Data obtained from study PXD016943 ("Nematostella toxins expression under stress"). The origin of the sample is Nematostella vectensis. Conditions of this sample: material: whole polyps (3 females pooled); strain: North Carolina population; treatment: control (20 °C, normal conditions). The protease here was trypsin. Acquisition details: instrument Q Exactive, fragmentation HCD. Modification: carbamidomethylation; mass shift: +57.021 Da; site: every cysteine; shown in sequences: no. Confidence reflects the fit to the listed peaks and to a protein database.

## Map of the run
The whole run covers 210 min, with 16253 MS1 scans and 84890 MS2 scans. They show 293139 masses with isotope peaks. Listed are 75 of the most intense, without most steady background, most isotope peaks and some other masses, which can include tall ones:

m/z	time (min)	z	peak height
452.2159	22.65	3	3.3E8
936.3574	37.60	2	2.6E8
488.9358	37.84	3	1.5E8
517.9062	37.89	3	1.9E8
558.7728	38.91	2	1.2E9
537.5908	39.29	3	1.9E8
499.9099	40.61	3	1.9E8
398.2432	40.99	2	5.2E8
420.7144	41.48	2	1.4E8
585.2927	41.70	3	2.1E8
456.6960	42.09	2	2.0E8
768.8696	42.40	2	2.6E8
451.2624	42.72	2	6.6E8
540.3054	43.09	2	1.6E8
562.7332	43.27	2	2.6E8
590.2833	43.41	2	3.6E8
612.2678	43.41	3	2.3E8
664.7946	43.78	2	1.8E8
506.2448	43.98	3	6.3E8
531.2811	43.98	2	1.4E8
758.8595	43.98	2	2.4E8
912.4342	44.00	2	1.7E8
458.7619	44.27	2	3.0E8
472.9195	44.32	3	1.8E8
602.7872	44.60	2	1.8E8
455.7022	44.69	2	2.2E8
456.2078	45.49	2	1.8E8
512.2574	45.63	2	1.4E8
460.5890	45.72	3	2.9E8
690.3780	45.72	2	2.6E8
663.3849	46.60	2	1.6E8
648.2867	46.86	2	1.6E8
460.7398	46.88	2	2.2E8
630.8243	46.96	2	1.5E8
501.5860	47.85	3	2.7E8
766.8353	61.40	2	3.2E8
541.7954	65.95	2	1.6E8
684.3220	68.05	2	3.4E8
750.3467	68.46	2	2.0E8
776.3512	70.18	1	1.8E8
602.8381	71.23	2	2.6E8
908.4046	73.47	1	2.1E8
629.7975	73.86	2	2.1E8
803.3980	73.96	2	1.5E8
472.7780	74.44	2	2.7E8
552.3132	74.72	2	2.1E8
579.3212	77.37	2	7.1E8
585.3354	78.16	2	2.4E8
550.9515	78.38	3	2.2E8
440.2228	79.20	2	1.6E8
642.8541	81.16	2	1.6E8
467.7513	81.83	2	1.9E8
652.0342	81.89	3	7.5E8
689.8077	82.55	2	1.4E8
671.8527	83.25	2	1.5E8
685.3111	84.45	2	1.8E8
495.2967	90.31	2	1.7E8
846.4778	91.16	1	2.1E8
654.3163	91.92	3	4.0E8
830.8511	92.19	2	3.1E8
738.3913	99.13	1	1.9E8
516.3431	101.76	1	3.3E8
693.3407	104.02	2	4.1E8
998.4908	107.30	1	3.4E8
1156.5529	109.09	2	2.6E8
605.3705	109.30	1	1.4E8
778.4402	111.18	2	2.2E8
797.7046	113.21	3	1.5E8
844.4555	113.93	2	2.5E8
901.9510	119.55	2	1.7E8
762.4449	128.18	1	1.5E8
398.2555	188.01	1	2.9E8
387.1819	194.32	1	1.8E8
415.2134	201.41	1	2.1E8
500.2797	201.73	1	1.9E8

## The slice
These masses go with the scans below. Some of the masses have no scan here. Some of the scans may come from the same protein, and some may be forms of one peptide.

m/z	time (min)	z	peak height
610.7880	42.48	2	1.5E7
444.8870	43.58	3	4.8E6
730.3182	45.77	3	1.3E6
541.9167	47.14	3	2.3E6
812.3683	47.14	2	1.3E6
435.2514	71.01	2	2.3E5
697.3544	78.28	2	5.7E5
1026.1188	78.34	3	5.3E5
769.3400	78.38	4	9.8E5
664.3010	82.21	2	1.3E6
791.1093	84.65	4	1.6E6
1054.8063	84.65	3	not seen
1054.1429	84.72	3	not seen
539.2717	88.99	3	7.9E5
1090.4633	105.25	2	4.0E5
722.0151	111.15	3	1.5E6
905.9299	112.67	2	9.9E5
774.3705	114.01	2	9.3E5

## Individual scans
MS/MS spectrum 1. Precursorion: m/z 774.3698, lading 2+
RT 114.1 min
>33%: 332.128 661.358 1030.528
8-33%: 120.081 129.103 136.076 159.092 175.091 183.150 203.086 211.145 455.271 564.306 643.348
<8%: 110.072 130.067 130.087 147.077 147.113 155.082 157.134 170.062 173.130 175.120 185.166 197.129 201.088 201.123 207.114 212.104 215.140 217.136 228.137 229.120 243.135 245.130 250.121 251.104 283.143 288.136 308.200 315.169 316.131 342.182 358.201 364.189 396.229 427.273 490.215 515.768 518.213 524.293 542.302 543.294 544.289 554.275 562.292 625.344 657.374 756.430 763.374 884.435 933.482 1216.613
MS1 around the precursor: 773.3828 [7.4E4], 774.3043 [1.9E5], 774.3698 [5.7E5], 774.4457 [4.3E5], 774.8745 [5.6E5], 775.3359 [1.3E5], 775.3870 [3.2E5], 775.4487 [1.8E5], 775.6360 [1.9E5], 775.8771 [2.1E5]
Candidate sequences:
  MAEWPGLMDQLEK [firm, 99%]
Source protein: Laminin subunit gamma-1 (NEMVEDRAFT_v1g119462, A7SIF3)
Explained peaks: 129.103 y1-H2O | 130.087 y1-NH3 | 147.113 y1 | 159.092 W immonium | 175.091 a2 | 203.086 b2 | 332.128 b3 | 490.215 a4 | 515.768 y9^2 | 518.213 b4 | 763.374 y6 | 933.482 y8 | 1030.528 y9 | 1216.613 y10

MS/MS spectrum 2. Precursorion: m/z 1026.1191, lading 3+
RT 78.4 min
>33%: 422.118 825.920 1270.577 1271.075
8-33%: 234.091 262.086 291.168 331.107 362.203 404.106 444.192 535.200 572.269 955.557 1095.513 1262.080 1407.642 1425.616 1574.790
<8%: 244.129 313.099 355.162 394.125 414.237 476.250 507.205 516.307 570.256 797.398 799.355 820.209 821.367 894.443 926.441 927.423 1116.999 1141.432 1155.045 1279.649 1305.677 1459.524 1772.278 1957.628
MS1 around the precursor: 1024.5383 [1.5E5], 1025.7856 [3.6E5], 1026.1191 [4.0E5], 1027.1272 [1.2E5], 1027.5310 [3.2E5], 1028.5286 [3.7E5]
Candidate sequences:
  CTCLPNVSGDKCDTCRPEYWNVASGK at M+2 [tentative, 45%]
  CTCLPN[Deamidated]VSGDKCDTCRPEYWNVASGK at M+1 [speculative, 5%]
  CTCLPNVSGDKCDTCRPEYWN[Deamidated]VASGK at M+1 [speculative, 5%]
The extra dalton could be deamidation or an isotope peak.
Source protein: Laminin subunit gamma-1 (NEMVEDRAFT_v1g119462, A7SIF3), if the peptide is right
Explained peaks under the best match: 234.091 a2 | 244.129 internal VSG | 262.086 b2 | 291.168 y3 | 362.203 y4 | 394.125 a3 | 404.106 b3-H2O | 422.118 b3 | 507.205 a4 | 535.200 b4 | 570.256 internal PNVSGD | 1270.577 y22^2 | 1271.075 y22^2+i

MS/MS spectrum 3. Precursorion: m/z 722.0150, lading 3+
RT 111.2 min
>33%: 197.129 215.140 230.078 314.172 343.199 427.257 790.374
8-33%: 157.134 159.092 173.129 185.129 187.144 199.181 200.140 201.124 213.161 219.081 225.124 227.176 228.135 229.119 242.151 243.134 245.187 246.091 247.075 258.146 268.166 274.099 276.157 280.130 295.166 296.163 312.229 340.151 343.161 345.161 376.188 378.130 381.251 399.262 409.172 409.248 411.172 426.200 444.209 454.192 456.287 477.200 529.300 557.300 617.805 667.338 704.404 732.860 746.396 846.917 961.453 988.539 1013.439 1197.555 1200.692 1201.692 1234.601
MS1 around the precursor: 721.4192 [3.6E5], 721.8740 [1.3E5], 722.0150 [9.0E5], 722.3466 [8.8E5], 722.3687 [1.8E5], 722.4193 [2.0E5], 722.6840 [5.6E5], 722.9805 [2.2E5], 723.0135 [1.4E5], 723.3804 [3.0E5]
Candidate sequences:
  EIDNLDMVDMNKLDELEK [firm, 99%]
Source protein: Laminin subunit gamma-1 (NEMVEDRAFT_v1g119462, A7SIF3)
Explained peaks: 215.140 a2 | 225.124 b2-H2O | 243.134 b2 | 258.146 y2-H2O | 276.157 y2 | 340.151 b3-H2O | 343.161 internal IDN | 454.192 b4-H2O | 617.805 y10^2 | 667.338 y11^2 | 732.860 y12^2 | 746.396 y6 | 790.374 y13^2 | 846.917 y14^2 | 961.453 y16^2 | 988.539 y8 | 1234.601 y10

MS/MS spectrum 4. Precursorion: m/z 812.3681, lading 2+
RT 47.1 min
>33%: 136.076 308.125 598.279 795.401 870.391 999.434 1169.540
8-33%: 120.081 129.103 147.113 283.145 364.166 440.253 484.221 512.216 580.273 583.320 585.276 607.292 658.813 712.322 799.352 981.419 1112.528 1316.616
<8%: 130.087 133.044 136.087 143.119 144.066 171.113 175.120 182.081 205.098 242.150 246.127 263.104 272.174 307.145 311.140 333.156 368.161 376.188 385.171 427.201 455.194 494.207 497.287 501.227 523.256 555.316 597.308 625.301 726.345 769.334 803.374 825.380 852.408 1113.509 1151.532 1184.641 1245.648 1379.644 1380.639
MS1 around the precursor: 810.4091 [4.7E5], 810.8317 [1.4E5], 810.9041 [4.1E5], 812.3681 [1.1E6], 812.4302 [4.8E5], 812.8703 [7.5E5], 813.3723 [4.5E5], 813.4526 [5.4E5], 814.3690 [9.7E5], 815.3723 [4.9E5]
Candidate sequences:
  SGYFGLEASNPHGCK [firm, 99%]
Source protein: Laminin subunit gamma-1 (NEMVEDRAFT_v1g119462, A7SIF3)
Explained peaks: 120.081 F immonium | 129.103 y1-H2O | 130.087 y1-NH3 | 133.044 C(cam) immonium | 136.076 Y immonium | 143.119 internal GL-CO | 147.113 y1 | 171.113 internal GL | 205.098 internal FG | 283.145 internal YF-CO | 307.145 y2 | 308.125 b3 | 311.140 internal YF | 364.166 y3 | 368.161 internal GYF | 427.201 a4 | 455.194 b4 | 484.221 a5 | 494.207 b5-H2O | 501.227 y4 | 512.216 b5 | 585.276 y11^2 | 597.308 a6 | 598.279 y5 | 607.292 b6-H2O | 625.301 b6 | 658.813 y12^2 | 712.322 y6 | 799.352 y7 | 825.380 b8 | 870.391 y8 | 981.419 y9-H2O | 999.434 y9 | 1112.528 y10 | 1151.532 y11-H2O | 1169.540 y11 | 1316.616 y12

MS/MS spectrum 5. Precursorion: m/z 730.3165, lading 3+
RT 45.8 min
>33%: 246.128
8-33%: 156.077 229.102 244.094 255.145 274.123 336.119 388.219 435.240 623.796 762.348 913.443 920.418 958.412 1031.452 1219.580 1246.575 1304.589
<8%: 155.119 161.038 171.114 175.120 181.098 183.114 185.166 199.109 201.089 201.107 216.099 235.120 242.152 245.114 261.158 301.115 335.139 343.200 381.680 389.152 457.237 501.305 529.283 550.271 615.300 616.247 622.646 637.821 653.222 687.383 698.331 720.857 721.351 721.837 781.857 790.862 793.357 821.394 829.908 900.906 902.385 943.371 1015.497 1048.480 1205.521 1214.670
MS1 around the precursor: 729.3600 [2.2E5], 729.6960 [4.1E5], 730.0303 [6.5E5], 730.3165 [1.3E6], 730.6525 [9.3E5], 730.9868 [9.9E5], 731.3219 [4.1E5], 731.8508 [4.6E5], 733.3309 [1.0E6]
Candidate sequences:
  CIDGYYGNPTQGTPDDCKK [firm, 99%]
Source protein: Laminin subunit gamma-1 (NEMVEDRAFT_v1g119462, A7SIF3)
Explained peaks: 171.114 internal PT-CO | 181.098 internal PT-H2O | 199.109 internal PT | 246.128 a2 | 274.123 b2 | 335.139 internal YGN | 336.119 internal DGY | 381.680 y6^2 | 389.152 b3 | 435.240 y3 | 550.271 y4 | 616.247 internal PDDCK | 623.796 y11^2 | 762.348 y6 | 781.857 y14-H2O^2 | 790.862 y14^2 | 900.906 y16^2 | 920.418 y8 | 943.371 b8 | 958.412 y17^2 | 1031.452 y9-NH3 | 1048.480 y9 | 1246.575 y11

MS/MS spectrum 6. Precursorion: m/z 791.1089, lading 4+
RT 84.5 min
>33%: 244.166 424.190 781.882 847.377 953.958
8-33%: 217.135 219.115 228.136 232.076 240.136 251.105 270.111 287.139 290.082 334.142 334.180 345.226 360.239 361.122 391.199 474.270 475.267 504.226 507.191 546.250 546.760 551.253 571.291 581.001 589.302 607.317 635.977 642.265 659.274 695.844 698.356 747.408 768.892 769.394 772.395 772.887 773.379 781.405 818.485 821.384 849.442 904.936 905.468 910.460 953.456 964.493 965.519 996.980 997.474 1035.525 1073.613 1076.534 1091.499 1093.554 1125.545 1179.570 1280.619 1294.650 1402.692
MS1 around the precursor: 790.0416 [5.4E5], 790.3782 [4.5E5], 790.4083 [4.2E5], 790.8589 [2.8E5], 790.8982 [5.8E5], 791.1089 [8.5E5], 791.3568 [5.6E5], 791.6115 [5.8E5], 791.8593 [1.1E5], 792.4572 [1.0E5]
Candidate sequences:
  ACECYVQGTVSPPGHDPTLPFPCDDKGR at M+1 [good, 85%]
Source protein: Laminin subunit gamma-1 (NEMVEDRAFT_v1g119462, A7SIF3)
Explained peaks: 232.076 b2 | 287.139 y5-NH3^2 | 360.239 y3 | 361.122 b3 | 391.199 internal YVQ | 424.190 y7^2 | 475.267 y4 | 504.226 internal PPGHD | 546.250 y9^2 | 635.977 y17^3 | 847.377 y7 | 904.936 y16^2 | 953.456 y17^2 | 953.958 y17^2+i | 996.980 y18^2 | 997.474 y18^2+i | 1091.499 y9 | 1125.545 y21^2 | 1402.692 y12

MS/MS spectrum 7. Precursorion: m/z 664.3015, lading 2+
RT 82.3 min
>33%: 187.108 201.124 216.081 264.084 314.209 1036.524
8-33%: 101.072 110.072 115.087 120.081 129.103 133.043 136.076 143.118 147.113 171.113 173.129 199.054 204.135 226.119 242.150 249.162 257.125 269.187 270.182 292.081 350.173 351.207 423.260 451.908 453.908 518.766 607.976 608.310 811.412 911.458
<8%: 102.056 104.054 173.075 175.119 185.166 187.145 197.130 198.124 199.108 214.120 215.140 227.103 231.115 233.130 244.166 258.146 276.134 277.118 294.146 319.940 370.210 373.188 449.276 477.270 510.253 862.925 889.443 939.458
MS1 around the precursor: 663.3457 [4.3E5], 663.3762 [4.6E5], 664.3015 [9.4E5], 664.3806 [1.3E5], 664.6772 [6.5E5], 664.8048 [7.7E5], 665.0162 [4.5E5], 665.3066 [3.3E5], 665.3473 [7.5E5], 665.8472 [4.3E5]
Candidate sequences:
  CMPQFGNAAFGK [firm, 99%]
Source protein: Laminin subunit gamma-1 (NEMVEDRAFT_v1g119462, A7SIF3)
Explained peaks: 101.072 Q immonium | 104.054 M immonium | 120.081 F immonium | 129.103 y1-H2O | 133.043 a1 | 147.113 y1 | 187.108 y2-NH3 | 204.135 y2 | 257.125 internal NAA | 264.084 a2 | 276.134 internal AFG | 292.081 b2 | 351.207 y3 | 373.188 internal PQF | 510.253 y10-NH3^2 | 518.766 y10^2 | 811.412 y8 | 1036.524 y10

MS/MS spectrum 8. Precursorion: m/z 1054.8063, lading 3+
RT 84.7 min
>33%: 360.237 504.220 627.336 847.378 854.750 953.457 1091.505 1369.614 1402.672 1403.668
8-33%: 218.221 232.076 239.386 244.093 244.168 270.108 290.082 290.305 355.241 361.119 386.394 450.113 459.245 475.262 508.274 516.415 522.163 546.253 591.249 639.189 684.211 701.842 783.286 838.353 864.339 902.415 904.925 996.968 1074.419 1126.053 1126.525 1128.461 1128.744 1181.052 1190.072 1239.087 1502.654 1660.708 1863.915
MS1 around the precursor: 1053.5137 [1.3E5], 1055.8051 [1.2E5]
Candidate sequences:
  ACECYVQ[Deamidated]GTVSPPGHDPTLPFPCDDKGR at M+1 [tentative, 50%]
  ACECYVQGTVSPPGHDPTLPFPCDDKGR at M+2 [tentative, 40%]
The extra dalton could be deamidation or an isotope peak.
Source protein: Laminin subunit gamma-1 (NEMVEDRAFT_v1g119462, A7SIF3)
Explained peaks under the best match: 232.076 b2 | 290.082 internal CE | 360.237 y3 | 361.119 b3 | 450.113 internal CEC | 475.262 y4 | 504.220 internal PPGHD | 546.253 y9^2 | 684.211 b5 | 701.842 y12^2 | 783.286 b6 | 847.378 y7 | 904.925 y16^2 | 953.457 y17^2 | 996.968 y18^2 | 1091.505 y9 | 1181.052 y22-H2O^2 | 1190.072 y22^2 | 1402.672 y12 | 1403.668 y12+i

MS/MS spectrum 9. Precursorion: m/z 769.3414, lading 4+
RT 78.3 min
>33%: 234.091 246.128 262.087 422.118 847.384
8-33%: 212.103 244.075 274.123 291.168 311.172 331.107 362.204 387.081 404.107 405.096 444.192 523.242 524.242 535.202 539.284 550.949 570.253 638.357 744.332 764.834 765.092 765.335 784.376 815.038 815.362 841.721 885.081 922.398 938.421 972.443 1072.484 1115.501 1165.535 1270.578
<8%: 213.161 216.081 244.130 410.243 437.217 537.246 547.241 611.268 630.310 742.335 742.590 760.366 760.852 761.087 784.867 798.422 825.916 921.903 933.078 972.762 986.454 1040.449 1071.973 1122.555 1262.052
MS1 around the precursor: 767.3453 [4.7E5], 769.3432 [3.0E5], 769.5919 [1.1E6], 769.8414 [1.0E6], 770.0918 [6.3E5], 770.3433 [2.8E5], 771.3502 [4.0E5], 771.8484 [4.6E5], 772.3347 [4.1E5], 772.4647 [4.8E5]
Candidate sequences:
  CTCLPNVSGDKCDTCRPEYWNVASGK [good, 90%]
Source protein: Laminin subunit gamma-1 (NEMVEDRAFT_v1g119462, A7SIF3)
Explained peaks: 212.103 internal PN | 234.091 a2 | 244.075 b2-H2O | 244.130 internal DK | 246.128 internal CL-CO | 262.087 b2 | 274.123 internal CL | 291.168 y3 | 311.172 internal PNV | 362.204 y4 | 404.107 b3-H2O | 422.118 b3 | 535.202 b4 | 570.253 internal PNVSGD | 764.834 parent-H2O^4 | 765.092 parent-NH3^4 | 784.376 y13^2 | 815.038 y21^3 | 847.384 y22^3 | 885.081 y23^3 | 921.903 y15^2 | 938.421 y24^3 | 1071.973 y18^2 | 1115.501 y19^2 | 1262.052 y22-NH3^2 | 1270.578 y22^2

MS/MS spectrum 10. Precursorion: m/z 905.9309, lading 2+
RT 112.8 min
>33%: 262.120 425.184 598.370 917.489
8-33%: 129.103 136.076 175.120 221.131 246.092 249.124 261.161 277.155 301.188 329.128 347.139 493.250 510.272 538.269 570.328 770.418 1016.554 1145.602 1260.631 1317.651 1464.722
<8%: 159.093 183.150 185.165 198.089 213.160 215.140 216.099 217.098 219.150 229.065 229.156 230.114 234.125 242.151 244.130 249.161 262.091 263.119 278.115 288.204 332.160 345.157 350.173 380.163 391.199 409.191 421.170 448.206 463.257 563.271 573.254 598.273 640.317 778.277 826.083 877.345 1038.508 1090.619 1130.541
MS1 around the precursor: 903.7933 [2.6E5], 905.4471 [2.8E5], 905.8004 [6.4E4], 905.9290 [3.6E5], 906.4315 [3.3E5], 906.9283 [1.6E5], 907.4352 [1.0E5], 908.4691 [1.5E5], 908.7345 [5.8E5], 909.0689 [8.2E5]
Candidate sequences:
  MNTFGDEVFGDPNVLR [firm, 99%]
Source protein: Laminin subunit gamma-1 (NEMVEDRAFT_v1g119462, A7SIF3)
Explained peaks: 175.120 y1 | 185.165 internal VL-CO | 198.089 internal NT-H2O | 213.160 internal VL | 216.099 internal NT | 221.131 internal TF-CO | 229.065 b2-NH3 | 246.092 b2 | 249.124 internal TF | 288.204 y2 | 329.128 b3-H2O | 347.139 b3 | 598.370 y5 | 770.418 y7 | 778.277 b7-NH3 | 877.345 b8-NH3 | 917.489 y8 | 1016.554 y9 | 1145.602 y10 | 1260.631 y11 | 1317.651 y12 | 1464.722 y13

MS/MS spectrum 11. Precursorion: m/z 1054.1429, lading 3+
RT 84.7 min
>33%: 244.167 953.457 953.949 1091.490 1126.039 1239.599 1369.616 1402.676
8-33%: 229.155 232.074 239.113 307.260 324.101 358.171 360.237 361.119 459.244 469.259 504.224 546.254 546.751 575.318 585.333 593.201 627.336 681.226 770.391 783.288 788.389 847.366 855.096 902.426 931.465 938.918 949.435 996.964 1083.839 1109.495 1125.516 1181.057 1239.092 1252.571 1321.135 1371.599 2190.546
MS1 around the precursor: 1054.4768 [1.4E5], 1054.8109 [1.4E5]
Candidate sequences:
  ACECYVQGTVSPPGHDPTLPFPCDDKGR [good, 90%]
Source protein: Laminin subunit gamma-1 (NEMVEDRAFT_v1g119462, A7SIF3)
Explained peaks: 232.074 b2 | 360.237 y3 | 361.119 b3 | 546.254 y9^2 | 546.751 y9^2+i | 783.288 b6 | 847.366 y7 | 953.457 y17^2 | 996.964 y18^2 | 1091.490 y9 | 1125.516 y21^2 | 1181.057 y22-NH3^2 | 1239.092 y23^2 | 1239.599 y23^2+i | 1402.676 y12

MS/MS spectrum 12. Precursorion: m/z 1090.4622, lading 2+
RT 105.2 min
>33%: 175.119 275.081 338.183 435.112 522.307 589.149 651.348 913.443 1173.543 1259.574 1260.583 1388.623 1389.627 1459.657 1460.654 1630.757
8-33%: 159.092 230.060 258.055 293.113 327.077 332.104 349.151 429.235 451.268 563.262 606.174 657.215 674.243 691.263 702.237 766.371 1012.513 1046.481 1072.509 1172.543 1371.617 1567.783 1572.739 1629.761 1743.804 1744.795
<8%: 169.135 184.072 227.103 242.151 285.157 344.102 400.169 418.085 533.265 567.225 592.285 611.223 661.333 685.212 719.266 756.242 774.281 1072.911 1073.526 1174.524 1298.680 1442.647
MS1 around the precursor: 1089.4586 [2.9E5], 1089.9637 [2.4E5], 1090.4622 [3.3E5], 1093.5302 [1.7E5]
Candidate sequences:
  CNCNGLAESCVFDEALYR at M+2 [good, 90%]
  CNCN[Deamidated]GLAESCVFDEALYR at M+1 [speculative, 10%]
The extra dalton could be deamidation or an isotope peak.
Source protein: Laminin subunit gamma-1 (NEMVEDRAFT_v1g119462, A7SIF3)
Explained peaks under the best match: 175.119 y1 | 242.151 internal GLA | 258.055 b2-NH3 | 275.081 b2 | 285.157 internal NGL | 332.104 internal CNG | 338.183 y2 | 418.085 b3-NH3 | 435.112 b3 | 451.268 y3 | 522.307 y4 | 589.149 b5-NH3 | 606.174 b5 | 651.348 y5 | 691.263 a6 | 702.237 b6-NH3 | 719.266 b6 | 766.371 y6 | 913.443 y7 | 1012.513 y8 | 1172.543 y9 | 1173.543 y9+i | 1259.574 y10 | 1260.583 y10+i | 1388.623 y11 | 1389.627 y11+i | 1459.657 y12 | 1460.654 y12+i | 1572.739 y13 | 1629.761 y14 | 1630.757 y14+i | 1743.804 y15 | 1744.795 y15+i

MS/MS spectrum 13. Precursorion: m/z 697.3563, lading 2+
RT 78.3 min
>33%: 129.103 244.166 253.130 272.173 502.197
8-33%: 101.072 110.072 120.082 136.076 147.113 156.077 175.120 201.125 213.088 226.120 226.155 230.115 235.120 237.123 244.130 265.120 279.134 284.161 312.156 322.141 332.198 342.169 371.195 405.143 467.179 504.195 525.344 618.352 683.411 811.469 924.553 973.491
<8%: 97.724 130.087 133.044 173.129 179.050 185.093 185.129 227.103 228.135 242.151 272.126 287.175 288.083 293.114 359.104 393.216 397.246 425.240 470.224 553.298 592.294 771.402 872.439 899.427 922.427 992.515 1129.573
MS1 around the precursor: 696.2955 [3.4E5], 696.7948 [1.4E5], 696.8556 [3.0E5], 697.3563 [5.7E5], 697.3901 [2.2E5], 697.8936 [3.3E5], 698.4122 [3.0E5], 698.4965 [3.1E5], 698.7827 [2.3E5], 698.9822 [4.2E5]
Candidate sequences:
  TYGVTTN[Deamidated]GIVDPR [good, 90%]
Source protein: Laminin subunit gamma-1 (NEMVEDRAFT_v1g119462, A7SIF3)
Explained peaks: 136.076 Y immonium | 175.120 y1 | 237.123 a2 | 265.120 b2 | 272.173 y2 | 312.156 internal VDP | 322.141 b3 | 425.240 internal IVDP | 771.402 y7 | 872.439 y8 | 973.491 y9 | 1129.573 y11

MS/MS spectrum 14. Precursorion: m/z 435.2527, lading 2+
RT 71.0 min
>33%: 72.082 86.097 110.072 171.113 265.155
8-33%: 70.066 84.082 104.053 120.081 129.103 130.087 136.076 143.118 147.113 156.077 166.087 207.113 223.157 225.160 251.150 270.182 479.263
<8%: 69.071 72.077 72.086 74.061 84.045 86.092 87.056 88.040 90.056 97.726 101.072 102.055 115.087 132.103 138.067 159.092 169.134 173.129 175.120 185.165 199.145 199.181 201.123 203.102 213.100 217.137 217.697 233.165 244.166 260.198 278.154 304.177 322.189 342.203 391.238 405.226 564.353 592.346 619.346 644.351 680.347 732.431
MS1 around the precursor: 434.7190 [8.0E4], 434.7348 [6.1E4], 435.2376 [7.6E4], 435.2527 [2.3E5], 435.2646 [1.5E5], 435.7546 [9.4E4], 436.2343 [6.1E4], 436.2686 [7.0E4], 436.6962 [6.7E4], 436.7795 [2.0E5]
Candidate sequences:
  HLLDLMK [firm, 98%]
Source protein: Laminin subunit gamma-1 (NEMVEDRAFT_v1g119462, A7SIF3)
Explained peaks: 84.082 K-NH3 immonium | 86.097 L/I immonium | 88.040 D immonium | 104.053 M immonium | 110.072 H immonium | 129.103 y1-H2O | 130.087 y1-NH3 | 147.113 y1 | 223.157 a2 | 251.150 b2 | 278.154 y2 | 342.203 internal LLD | 391.238 y3 | 479.263 b4 | 564.353 a5 | 592.346 b5 | 619.346 y5 | 732.431 y6

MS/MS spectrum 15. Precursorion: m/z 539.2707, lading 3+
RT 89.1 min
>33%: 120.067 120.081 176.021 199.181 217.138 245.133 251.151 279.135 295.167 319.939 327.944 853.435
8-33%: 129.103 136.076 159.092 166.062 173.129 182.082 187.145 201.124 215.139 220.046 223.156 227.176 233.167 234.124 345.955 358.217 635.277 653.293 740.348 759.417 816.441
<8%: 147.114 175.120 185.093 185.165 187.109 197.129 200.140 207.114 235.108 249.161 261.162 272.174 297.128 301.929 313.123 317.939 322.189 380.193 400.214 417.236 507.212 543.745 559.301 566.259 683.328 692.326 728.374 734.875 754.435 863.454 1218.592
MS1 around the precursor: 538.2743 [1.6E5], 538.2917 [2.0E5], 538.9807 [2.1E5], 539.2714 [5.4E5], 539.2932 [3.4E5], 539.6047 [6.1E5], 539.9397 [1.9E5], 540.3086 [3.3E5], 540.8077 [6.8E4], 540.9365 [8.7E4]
Candidate sequences:
  LHEDASFGWRPSLT [firm, 99%]
Source protein: Laminin subunit gamma-1 (NEMVEDRAFT_v1g119462, A7SIF3)
Explained peaks: 120.067 y1 | 120.081 F immonium | 159.092 W immonium | 215.139 y2-H2O | 223.156 a2 | 251.151 b2 | 380.193 b3 | 400.214 y7-NH3^2 | 417.236 y4 | 566.259 b5 | 635.277 b6-H2O | 653.293 b6 | 683.328 y12^2 | 692.326 b12^2 | 759.417 y6 | 816.441 y7 | 1218.592 y11-H2O

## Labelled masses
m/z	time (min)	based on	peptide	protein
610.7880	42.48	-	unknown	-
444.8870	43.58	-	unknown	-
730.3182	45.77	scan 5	CIDGYYGNPTQGTPDDCKK	Laminin subunit gamma-1 (A7SIF3)
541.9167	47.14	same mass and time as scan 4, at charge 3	SGYFGLEASNPHGCK	Laminin subunit gamma-1 (A7SIF3)
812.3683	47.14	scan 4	SGYFGLEASNPHGCK	Laminin subunit gamma-1 (A7SIF3)
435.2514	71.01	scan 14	HLLDLMK	Laminin subunit gamma-1 (A7SIF3)
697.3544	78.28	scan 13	TYGVTTN[Deamidated]GIVDPR	Laminin subunit gamma-1 (A7SIF3)
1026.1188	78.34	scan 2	CTCLPNVSGDKCDTCRPEYWNVASGK at M+2 (only a guess)	Laminin subunit gamma-1 (A7SIF3), if the peptide is right
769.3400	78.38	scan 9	CTCLPNVSGDKCDTCRPEYWNVASGK	Laminin subunit gamma-1 (A7SIF3)
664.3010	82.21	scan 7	CMPQFGNAAFGK	Laminin subunit gamma-1 (A7SIF3)
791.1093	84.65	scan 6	ACECYVQGTVSPPGHDPTLPFPCDDKGR at M+1	Laminin subunit gamma-1 (A7SIF3)
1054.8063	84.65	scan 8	ACECYVQ[Deamidated]GTVSPPGHDPTLPFPCDDKGR at M+1 (uncertain)	Laminin subunit gamma-1 (A7SIF3)
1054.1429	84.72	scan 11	ACECYVQGTVSPPGHDPTLPFPCDDKGR	Laminin subunit gamma-1 (A7SIF3)
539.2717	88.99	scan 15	LHEDASFGWRPSLT	Laminin subunit gamma-1 (A7SIF3)
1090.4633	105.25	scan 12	CNCNGLAESCVFDEALYR at M+2	Laminin subunit gamma-1 (A7SIF3)
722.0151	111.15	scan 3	EIDNLDMVDMNKLDELEK	Laminin subunit gamma-1 (A7SIF3)
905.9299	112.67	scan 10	MNTFGDEVFGDPNVLR	Laminin subunit gamma-1 (A7SIF3)
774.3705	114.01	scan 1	MAEWPGLMDQLEK	Laminin subunit gamma-1 (A7SIF3)

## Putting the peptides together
- Scans 1, 3, 4, 5, 6, 7, 8, 9, 10, 11, 12, 13, 14 and 15: 12 peptides of Laminin subunit gamma-1 (NEMVEDRAFT_v1g119462, A7SIF3). These scans cover residues 31-42, 164-176, 234-249, 324-341, 463-477, 605-618, 734-752, 863-916, 1127-1133, 1309-1321 and 1500-1517 of its 1586 residues. Scan 2 may belong here too.